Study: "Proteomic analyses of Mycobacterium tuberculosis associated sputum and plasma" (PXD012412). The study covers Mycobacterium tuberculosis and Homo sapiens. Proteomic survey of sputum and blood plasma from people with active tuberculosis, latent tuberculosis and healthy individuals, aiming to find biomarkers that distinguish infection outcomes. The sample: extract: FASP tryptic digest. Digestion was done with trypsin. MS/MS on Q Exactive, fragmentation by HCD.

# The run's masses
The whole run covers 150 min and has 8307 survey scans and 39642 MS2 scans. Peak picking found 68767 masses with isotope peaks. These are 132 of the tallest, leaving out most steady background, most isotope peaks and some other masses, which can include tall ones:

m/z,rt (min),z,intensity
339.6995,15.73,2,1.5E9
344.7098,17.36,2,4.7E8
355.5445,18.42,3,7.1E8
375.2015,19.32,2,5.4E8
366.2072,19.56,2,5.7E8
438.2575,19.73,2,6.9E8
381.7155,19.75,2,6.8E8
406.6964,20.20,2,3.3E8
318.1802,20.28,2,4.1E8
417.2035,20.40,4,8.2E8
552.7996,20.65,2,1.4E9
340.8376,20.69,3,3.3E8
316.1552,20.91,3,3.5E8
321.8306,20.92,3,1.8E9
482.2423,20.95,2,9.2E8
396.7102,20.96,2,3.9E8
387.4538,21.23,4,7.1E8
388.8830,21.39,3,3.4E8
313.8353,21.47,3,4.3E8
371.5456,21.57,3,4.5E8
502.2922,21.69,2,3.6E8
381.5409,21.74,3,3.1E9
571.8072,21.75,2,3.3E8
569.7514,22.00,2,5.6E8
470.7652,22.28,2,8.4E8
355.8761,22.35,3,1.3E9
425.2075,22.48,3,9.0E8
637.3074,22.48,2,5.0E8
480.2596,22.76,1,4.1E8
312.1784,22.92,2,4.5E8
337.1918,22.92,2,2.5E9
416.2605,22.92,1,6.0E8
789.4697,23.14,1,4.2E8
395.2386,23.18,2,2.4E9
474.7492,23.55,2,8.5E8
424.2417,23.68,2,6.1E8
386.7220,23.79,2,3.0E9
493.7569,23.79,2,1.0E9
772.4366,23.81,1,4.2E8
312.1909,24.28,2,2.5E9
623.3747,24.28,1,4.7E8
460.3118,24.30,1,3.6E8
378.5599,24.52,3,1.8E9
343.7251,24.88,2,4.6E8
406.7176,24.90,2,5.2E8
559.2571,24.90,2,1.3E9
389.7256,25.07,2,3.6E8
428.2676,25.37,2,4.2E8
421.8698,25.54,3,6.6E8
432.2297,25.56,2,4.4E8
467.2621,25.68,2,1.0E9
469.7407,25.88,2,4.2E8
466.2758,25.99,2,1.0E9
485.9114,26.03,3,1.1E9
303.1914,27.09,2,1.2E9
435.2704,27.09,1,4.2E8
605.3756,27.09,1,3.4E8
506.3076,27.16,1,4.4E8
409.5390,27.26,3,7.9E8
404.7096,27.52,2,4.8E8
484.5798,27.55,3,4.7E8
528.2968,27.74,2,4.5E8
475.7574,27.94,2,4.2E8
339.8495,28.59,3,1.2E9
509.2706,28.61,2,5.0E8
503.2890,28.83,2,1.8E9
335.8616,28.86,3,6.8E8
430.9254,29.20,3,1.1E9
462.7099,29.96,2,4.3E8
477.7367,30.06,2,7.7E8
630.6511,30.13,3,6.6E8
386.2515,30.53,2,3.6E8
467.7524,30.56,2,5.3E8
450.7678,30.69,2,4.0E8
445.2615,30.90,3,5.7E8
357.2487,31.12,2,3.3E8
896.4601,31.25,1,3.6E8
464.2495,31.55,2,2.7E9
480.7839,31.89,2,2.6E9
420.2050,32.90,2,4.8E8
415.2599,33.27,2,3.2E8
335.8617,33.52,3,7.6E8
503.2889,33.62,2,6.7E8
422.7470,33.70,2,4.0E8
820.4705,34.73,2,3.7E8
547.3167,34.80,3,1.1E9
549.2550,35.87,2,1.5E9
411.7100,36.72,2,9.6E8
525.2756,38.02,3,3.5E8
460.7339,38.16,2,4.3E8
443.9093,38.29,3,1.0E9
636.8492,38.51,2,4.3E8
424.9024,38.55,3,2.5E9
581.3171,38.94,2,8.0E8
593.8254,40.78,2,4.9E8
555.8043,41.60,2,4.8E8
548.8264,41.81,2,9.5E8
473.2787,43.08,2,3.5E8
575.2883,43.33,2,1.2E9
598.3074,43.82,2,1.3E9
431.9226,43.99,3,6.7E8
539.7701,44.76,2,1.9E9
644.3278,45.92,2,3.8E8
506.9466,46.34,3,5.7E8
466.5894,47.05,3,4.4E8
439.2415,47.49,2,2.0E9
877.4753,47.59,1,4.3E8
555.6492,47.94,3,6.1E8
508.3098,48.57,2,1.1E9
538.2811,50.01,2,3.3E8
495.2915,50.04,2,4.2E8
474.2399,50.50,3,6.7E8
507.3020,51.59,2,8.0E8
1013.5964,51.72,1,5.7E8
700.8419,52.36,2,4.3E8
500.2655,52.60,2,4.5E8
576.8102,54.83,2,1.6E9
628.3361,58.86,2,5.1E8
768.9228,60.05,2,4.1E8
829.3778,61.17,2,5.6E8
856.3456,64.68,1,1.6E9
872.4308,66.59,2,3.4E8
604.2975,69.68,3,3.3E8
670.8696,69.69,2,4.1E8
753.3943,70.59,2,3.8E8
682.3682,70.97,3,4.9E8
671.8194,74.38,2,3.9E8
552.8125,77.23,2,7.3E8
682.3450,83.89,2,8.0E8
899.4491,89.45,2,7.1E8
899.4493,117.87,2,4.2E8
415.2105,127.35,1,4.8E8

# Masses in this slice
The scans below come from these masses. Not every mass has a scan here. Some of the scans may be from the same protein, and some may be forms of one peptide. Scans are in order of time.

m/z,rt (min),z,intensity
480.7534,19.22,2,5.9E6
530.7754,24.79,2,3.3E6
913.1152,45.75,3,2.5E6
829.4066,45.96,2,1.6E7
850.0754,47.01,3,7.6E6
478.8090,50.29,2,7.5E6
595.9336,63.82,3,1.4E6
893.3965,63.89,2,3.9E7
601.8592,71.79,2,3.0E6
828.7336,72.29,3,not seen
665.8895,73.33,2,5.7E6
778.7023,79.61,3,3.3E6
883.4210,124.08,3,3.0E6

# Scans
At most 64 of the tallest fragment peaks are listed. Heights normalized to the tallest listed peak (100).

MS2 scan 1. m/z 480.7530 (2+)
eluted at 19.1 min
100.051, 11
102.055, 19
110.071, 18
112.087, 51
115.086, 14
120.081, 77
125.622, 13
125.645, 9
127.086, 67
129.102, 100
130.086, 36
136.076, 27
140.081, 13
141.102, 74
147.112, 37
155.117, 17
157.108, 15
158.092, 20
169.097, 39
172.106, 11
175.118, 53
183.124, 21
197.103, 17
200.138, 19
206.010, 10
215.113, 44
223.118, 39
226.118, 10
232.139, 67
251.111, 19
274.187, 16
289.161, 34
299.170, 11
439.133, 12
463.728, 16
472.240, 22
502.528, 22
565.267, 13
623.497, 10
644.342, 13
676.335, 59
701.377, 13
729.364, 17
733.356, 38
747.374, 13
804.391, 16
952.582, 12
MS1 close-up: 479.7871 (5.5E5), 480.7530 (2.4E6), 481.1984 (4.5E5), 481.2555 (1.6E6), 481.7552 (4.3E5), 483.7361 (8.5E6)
Likeliest peptide: RAPAFE(+57.02)GR (prob. 70%)
From: Polymeric immunoglobulin receptor (PIGR, P01833), if the peptide is right
Labelled peaks: 112.087 imm(R-NH3) | 120.081 imm(F) | 157.108 y1-H2O+ | 158.092 y1-NH3+ | 175.118 y1+ | 215.113 y2-NH3+ | 232.139 y2+ | 472.240 precursor-NH3++ | 565.267 y4+ | 729.364 b6+ | 733.356 y6+ | 804.391 y7+

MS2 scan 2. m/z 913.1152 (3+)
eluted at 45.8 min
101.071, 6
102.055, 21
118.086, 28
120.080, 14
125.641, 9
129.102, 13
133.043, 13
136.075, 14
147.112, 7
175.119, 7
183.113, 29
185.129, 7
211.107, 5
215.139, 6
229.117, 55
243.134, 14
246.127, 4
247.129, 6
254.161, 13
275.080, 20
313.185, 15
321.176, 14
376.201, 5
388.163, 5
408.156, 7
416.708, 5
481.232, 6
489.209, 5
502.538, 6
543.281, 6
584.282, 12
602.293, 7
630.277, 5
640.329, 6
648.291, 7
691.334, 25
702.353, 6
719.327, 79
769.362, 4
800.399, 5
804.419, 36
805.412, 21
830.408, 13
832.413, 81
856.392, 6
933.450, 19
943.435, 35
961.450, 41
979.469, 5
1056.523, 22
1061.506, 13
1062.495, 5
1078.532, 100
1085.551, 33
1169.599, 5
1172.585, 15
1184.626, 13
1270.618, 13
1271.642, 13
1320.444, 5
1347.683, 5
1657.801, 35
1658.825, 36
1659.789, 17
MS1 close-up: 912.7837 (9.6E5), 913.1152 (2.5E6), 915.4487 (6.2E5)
Likeliest peptide: YWC(+57.02)RQGARGGC(+57.02)ITLISSEGYVSSK at M+2 (prob. 90%)
From: Polymeric immunoglobulin receptor (PIGR, P01833)
Labelled peaks: 101.071 imm(Q) | 102.055 imm(E) | 129.102 y1-H2O+ | 133.043 imm(C(cam)) | 136.075 imm(Y) | 147.112 y1+ | 321.176 y3+ | 640.329 y6+ | 769.362 y7+ | 856.392 y8+ | 943.435 y9+ | 1056.523 y10+ | 1169.599 y11+ | 1657.801 y16+

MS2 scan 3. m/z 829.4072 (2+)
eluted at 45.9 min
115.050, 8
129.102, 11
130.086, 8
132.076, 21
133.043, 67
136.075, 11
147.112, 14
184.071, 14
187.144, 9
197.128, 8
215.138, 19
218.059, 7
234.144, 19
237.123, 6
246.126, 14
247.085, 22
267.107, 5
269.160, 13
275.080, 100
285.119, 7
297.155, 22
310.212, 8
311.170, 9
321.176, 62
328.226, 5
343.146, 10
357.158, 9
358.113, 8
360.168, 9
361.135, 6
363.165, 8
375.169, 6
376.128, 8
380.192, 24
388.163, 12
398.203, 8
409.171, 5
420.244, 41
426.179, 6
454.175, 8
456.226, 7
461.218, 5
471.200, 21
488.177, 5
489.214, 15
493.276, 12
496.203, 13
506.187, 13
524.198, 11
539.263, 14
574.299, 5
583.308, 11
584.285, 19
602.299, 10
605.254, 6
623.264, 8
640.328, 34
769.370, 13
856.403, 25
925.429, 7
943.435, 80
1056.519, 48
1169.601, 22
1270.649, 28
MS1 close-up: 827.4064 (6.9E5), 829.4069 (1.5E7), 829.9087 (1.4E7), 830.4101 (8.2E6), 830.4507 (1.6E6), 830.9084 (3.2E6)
Likeliest peptide: GGC(+57.02)ITLISSEGYVSSK (prob. 99%)
From: Polymeric immunoglobulin receptor (PIGR, P01833)
Labelled peaks: 115.050 b2+ | 129.102 y1-H2O+ | 130.086 y1-NH3+ | 133.043 imm(C(cam)) | 136.075 imm(Y) | 147.112 y1+ | 187.144 internal IT-CO | 197.128 internal IT-H2O | 215.138 internal IT | 218.059 internal GC(+57.02) | 234.144 y2+ | 247.085 a3+ | 275.080 b3+ | 321.176 y3+ | 357.158 internal C(+57.02)IT-H2O | 360.168 a4+ | 361.135 internal SSEG | 375.169 internal C(+57.02)IT | 388.163 b4+ | 420.244 y4+ | 461.218 a5+ | 471.200 b5-H2O+ | 489.214 b5+ | 574.299 a6+ | 583.308 y5+ | 584.285 b6-H2O+ | 602.299 b6+ | 640.328 y6+ | 769.370 y7+ | 856.403 y8+ | 925.429 y9-H2O+ | 943.435 y9+ | 1056.519 y10+ | 1169.601 y11+ | 1270.649 y12+

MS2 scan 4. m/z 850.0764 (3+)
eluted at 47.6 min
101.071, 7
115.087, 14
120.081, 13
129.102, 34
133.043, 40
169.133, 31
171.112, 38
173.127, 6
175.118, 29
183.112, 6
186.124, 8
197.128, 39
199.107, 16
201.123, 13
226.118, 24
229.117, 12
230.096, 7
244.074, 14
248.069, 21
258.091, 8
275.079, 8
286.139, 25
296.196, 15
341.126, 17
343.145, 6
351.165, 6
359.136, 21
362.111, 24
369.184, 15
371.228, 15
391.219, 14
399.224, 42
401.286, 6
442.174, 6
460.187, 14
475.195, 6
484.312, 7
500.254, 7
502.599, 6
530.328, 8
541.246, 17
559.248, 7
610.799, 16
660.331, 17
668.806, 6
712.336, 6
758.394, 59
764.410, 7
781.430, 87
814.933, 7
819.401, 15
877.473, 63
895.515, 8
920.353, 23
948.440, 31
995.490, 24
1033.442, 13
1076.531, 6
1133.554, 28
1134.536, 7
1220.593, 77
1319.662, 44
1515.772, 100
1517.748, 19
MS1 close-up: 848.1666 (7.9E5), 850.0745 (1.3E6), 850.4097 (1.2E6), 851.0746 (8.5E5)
Likeliest peptide: TPC(+57.02)TVSC(+57.02)NIPVVSGKEC(+57.02)EEIIR (prob. 99%)
From: Fibrinogen beta chain (FGB, P02675)
Labelled peaks: 133.043 imm(C(cam)) | 169.133 internal PV-CO | 171.112 a2+ | 173.127 internal TV-CO | 175.118 y1+ | 183.112 internal TV-H2O | 186.124 internal GK | 197.128 internal PV | 199.107 b2+ | 201.123 internal TV | 230.096 internal PC(+57.02)-CO | 248.069 internal SC(+57.02) | 258.091 internal PC(+57.02) | 275.079 internal C(+57.02)N | 296.196 internal PVV | 341.126 b3-H2O+ | 359.136 b3+ | 362.111 internal SC(+57.02)N | 401.286 y3+ | 442.174 b4-H2O+ | 460.187 b4+ | 475.195 internal SC(+57.02)NI | 530.328 y4+ | 541.246 b5-H2O+ | 559.248 b5+ | 610.799 y10++ | 660.331 y11++ | 758.394 y13++ | 814.933 y14++ | 819.401 y6+ | 920.353 b8+ | 948.440 y7+ | 995.490 y17++ | 1033.442 b9+ | 1076.531 y8+ | 1133.554 y9+ | 1220.593 y10+ | 1319.662 y11+ | 1515.772 y13+

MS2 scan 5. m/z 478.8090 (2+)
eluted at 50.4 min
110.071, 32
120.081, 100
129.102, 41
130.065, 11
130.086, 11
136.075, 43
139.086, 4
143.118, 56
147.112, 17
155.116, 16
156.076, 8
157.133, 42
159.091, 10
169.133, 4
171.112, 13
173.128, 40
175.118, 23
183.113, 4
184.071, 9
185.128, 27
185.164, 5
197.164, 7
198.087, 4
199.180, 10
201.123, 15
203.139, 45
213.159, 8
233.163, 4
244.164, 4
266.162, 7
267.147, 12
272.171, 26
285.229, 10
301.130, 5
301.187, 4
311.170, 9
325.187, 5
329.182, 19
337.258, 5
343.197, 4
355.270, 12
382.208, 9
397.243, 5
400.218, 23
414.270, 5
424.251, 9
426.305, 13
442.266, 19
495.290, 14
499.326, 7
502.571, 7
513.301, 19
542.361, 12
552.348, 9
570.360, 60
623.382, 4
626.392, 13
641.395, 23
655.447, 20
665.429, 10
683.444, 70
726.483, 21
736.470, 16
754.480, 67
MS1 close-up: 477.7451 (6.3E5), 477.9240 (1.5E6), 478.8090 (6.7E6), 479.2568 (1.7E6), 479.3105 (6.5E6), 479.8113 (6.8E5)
Likeliest peptide: KLLGSALALA (prob. 99%)
From: NADPH oxidase 2 (CYBB, P04839)
Labelled peaks: 185.128 y2-H2O+ | 203.139 y2+ | 329.182 internal LGSA | 337.258 b3-H2O+ | 343.197 internal SALA | 355.270 b3+ | 499.326 b5+ | 542.361 a6+ | 552.348 b6-H2O+ | 570.360 b6+ | 655.447 a7+ | 665.429 b7-H2O+ | 683.444 b7+ | 726.483 a8+ | 736.470 b8-H2O+ | 754.480 b8+

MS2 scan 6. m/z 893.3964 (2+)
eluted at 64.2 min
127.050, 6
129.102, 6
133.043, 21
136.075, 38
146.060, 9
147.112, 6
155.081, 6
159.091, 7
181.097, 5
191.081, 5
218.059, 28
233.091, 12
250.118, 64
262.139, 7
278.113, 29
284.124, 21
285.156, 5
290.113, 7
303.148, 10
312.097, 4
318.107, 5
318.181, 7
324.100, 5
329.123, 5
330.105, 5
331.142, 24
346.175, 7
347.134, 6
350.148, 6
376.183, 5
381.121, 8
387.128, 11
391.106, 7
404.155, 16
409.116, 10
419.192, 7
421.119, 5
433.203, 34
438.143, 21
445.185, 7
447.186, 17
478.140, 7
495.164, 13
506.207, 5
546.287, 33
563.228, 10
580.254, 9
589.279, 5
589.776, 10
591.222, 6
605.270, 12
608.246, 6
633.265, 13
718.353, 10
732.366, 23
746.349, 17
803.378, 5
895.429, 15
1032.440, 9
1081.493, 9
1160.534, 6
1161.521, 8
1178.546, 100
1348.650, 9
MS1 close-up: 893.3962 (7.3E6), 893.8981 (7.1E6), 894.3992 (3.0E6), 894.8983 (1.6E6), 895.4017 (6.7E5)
Likeliest peptide: NYC(+57.02)GLPGEYWLGNDK (prob. 99%)
From: Fibrinogen beta chain (FGB, P02675)
Labelled peaks: 129.102 y1-H2O+ | 133.043 imm(C(cam)) | 136.075 imm(Y) | 147.112 y1+ | 155.081 internal PG | 159.091 imm(W) | 218.059 internal C(+57.02)G | 250.118 a2+ | 262.139 y2+ | 278.113 b2+ | 284.124 internal PGE | 285.156 internal LGN | 324.100 internal YC(+57.02) | 331.142 internal C(+57.02)GL | 350.148 internal YW | 376.183 y3+ | 381.121 internal YC(+57.02)G | 421.119 b3-NH3+ | 433.203 y4+ | 438.143 b3+ | 447.186 internal PGEY | 478.140 b4-NH3+ | 495.164 b4+ | 546.287 y5+ | 580.254 a5+ | 589.776 y10++ | 591.222 b5-NH3+ | 608.246 b5+ | 633.265 internal PGEYW | 732.366 y6+ | 746.349 internal PGEYWL | 895.429 y7+ | 1081.493 y9+ | 1160.534 y10-H2O+ | 1161.521 y10-NH3+ | 1178.546 y10+ | 1348.650 y12+

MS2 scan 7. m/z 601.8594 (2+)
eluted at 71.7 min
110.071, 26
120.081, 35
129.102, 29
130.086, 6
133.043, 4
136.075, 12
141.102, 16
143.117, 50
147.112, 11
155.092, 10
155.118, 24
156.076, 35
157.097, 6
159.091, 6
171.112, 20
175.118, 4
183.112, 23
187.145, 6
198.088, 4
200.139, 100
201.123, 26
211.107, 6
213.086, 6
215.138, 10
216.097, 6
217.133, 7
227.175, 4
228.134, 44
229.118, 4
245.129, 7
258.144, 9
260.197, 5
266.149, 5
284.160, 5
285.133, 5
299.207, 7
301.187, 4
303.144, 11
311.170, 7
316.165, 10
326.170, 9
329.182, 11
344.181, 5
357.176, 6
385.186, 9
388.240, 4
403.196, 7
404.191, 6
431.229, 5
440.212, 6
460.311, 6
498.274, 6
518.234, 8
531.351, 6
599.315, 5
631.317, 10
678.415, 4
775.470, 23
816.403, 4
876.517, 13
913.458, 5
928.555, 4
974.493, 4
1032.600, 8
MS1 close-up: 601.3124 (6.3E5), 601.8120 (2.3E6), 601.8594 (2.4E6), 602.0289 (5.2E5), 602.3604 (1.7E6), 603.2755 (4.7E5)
Likeliest peptide: GIGVTPFASILK (prob. 99%)
From: NADPH oxidase 2 (CYBB, P04839) (or a close relative)
Labelled peaks: 120.081 imm(F) | 129.102 y1-H2O+ | 130.086 y1-NH3+ | 143.117 a2+ | 147.112 y1+ | 157.097 internal GV | 171.112 b2+ | 183.112 internal VT-H2O | 200.139 a3+ | 201.123 internal VT | 217.133 internal PF-CO | 227.175 internal IL | 228.134 b3+ | 245.129 internal PF | 258.144 internal GVT | 260.197 y2+ | 316.165 internal PFA | 388.240 y7++ | 403.196 internal PFAS | 460.311 y4+ | 531.351 y5+ | 678.415 y6+ | 775.470 y7+ | 876.517 y8+ | 1032.600 y10+

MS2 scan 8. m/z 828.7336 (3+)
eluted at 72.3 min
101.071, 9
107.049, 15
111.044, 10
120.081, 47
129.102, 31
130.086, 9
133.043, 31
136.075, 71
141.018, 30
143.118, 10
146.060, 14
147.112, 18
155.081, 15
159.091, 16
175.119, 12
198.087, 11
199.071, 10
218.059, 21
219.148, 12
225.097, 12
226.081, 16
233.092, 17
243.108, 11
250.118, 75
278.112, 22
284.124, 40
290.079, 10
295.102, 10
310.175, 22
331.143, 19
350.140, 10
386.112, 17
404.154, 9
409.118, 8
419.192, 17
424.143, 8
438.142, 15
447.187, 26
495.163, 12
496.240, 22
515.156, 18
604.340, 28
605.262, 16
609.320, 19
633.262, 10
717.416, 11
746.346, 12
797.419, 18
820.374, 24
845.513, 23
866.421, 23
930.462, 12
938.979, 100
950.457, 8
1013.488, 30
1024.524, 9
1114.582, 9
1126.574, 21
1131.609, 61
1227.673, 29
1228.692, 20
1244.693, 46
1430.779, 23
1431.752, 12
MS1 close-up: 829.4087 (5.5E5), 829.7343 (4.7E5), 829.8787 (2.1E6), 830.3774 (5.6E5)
Against scan 6, this peptide measures about 698.40 Da heavier. Recurring here: that scan's b2+, b3+ and b4+. Shifted by that mass, divided by the ion's charge: that scan's y1+ to 845.513 (y7+ here), y4+ to 1131.609 (y10+ here), y5+ to 1244.693 (y11+ here), y6+ to 1430.779 (y12+ here), y10++ to 938.979 (y16++ here).
Likeliest peptide: NYC(+57.02)GLPGEYWLGNDKISQLTR (prob. 99%)
From: Fibrinogen beta chain (FGB, P02675)
Labelled peaks: 101.071 imm(Q) | 133.043 imm(C(cam)) | 136.075 imm(Y) | 155.081 internal PG | 159.091 imm(W) | 175.119 y1+ | 218.059 internal C(+57.02)G | 250.118 a2+ | 278.112 b2+ | 284.124 internal PGE | 331.143 internal C(+57.02)GL | 438.142 b3+ | 447.187 internal PGEY | 495.163 b4+ | 604.340 y5+ | 633.262 internal PGEYW | 717.416 y6+ | 746.346 internal PGEYWL | 797.419 y13++ | 845.513 y7+ | 930.462 y16-NH3++ | 938.979 y16++ | 1114.582 y10-NH3+ | 1131.609 y10+ | 1227.673 y11-NH3+ | 1244.693 y11+ | 1430.779 y12+

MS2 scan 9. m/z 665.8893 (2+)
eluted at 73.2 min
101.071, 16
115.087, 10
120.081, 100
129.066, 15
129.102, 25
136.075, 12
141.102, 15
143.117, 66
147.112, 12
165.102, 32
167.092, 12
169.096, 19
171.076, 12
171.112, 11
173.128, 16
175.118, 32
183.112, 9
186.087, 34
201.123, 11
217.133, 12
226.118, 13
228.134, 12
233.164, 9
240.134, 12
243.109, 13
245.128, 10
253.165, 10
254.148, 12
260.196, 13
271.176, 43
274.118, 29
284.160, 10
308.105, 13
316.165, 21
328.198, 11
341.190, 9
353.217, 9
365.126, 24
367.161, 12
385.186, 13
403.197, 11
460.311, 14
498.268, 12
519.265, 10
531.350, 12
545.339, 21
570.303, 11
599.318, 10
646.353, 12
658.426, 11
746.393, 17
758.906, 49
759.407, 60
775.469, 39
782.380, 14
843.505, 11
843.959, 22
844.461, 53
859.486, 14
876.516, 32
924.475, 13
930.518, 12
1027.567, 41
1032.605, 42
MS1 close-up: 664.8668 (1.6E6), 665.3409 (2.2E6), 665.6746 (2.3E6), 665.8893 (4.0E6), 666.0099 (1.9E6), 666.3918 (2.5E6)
Against scan 7, this peptide measures about 128.06 Da heavier. Shared peaks include scan 7's y1+, y2+, y4+, y5+, y7+, y8+ and y10+.
Likeliest peptide: GAGIGVTPFASILK (prob. 99%)
From: NADPH oxidase 2 (CYBB, P04839) (or a close relative)
Labelled peaks: 101.071 a2+ | 120.081 imm(F) | 129.066 b2+ | 129.102 y1-H2O+ | 147.112 y1+ | 186.087 b3+ | 228.134 internal GIG | 260.196 y2+ | 316.165 internal PFA | 403.197 internal PFAS | 460.311 y4+ | 531.350 y5+ | 775.469 y7+ | 859.486 y8-NH3+ | 876.516 y8+ | 1032.605 y10+

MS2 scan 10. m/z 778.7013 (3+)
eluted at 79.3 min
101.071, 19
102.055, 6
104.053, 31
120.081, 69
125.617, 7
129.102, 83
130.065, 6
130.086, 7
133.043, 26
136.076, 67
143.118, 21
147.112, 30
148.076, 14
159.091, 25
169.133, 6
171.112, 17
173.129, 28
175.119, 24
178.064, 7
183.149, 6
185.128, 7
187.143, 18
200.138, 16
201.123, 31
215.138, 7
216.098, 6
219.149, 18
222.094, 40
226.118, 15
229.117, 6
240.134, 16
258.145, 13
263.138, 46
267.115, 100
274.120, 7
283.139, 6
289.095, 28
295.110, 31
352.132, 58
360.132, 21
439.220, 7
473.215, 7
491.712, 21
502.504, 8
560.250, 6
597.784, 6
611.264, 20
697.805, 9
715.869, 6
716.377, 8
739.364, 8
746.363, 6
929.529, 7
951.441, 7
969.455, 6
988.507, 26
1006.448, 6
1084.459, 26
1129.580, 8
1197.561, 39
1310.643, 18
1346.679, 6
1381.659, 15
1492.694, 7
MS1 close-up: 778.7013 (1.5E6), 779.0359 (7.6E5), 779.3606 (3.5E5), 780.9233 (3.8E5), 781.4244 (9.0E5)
Likeliest peptide: MYGISLC(+57.02)QAILDETKGDYEK (prob. 99%)
From: Annexin A1 (ANXA1, P04083)
Labelled peaks: 101.071 imm(Q) | 102.055 imm(E) | 104.053 imm(M) | 129.102 y1-H2O+ | 130.086 y1-NH3+ | 133.043 imm(C(cam)) | 136.076 imm(Y) | 147.112 y1+ | 258.145 y2-H2O+ | 267.115 a2+ | 295.110 b2+ | 352.132 b3+ | 360.132 internal C(+57.02)QA | 439.220 y3+ | 473.215 internal LC(+57.02)QA | 611.264 y5+ | 739.364 y6+ | 746.363 y13-H2O++ | 951.441 y8-H2O+ | 969.455 y8+ | 1006.448 b9-H2O+ | 1197.561 y10+ | 1310.643 y11+ | 1492.694 y13-NH3+

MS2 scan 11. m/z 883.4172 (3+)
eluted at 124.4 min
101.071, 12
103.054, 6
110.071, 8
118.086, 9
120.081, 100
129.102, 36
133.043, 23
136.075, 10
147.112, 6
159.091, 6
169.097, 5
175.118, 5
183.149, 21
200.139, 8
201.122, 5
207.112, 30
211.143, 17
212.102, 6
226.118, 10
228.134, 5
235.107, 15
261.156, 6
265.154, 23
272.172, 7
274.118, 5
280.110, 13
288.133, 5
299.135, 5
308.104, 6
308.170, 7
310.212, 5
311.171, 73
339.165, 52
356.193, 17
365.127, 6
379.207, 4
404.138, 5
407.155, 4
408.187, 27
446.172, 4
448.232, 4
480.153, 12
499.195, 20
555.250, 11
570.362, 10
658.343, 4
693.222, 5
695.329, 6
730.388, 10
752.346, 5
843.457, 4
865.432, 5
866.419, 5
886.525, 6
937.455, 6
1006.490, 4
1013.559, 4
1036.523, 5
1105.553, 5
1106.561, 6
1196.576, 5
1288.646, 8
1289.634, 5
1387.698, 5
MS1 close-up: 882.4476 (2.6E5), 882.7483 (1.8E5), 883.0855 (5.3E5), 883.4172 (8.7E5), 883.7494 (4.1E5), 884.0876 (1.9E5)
Likeliest peptide: KM(+15.99)ADPQSIQESQN(+0.98)LSMFLANHNK (prob. 15%) / KM(+15.99)ADPQ(+0.98)SIQESQNLSMFLANHNK (prob. 10%) / KM(+15.99)ADPQSIQ(+0.98)ESQNLSMFLANHNK (prob. 5%) / KM(+15.99)ADPQSIQESQ(+0.98)NLSMFLANHNK (prob. 5%)
From: Cytoplasmic FMR1-interacting protein 1 (CYFIP1, Q7L576), if the peptide is right
Labelled peaks, taking the likeliest candidate: 101.071 imm(Q) | 110.071 imm(H) | 120.081 imm(F) | 129.102 y1-H2O+ | 147.112 y1+ | 261.156 y2+ | 843.457 y7+ | 1289.634 y11+

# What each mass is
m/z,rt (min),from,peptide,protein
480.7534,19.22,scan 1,RAPAFE(+57.02)GR (uncertain),"PIGR, if the peptide is right"
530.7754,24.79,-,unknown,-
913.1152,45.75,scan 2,YWC(+57.02)RQGARGGC(+57.02)ITLISSEGYVSSK at M+2,PIGR
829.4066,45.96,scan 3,GGC(+57.02)ITLISSEGYVSSK,PIGR
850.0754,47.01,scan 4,TPC(+57.02)TVSC(+57.02)NIPVVSGKEC(+57.02)EEIIR,FGB
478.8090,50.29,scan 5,KLLGSALALA,CYBB
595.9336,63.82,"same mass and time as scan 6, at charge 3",NYC(+57.02)GLPGEYWLGNDK,FGB
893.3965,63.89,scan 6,NYC(+57.02)GLPGEYWLGNDK,FGB
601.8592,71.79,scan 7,GIGVTPFASILK,CYBB (or a close relative)
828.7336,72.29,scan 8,NYC(+57.02)GLPGEYWLGNDKISQLTR,FGB
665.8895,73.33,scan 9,GAGIGVTPFASILK,CYBB (or a close relative)
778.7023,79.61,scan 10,MYGISLC(+57.02)QAILDETKGDYEK,ANXA1
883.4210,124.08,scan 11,KM(+15.99)ADPQSIQESQN(+0.98)LSMFLANHNK (only a guess),"CYFIP1, if the peptide is right"

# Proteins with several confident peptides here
- Scans 2 and 3: 2 peptides of Polymeric immunoglobulin receptor (PIGR, P01833). These scans cover residues 54-77 of its 764 residues. Scan 1 may belong here too.
- Scans 4, 6 and 8: 3 peptides of Fibrinogen beta chain (FGB, P02675). These scans cover residues 225-246 and 314-334 of its 491 residues.
- Scans 5, 7 and 9: 3 peptides of NADPH oxidase 2 (CYBB, P04839). These scans cover residues 44-53 and 408-421 of its 570 residues. 2 of the peptides could also come from a close relative.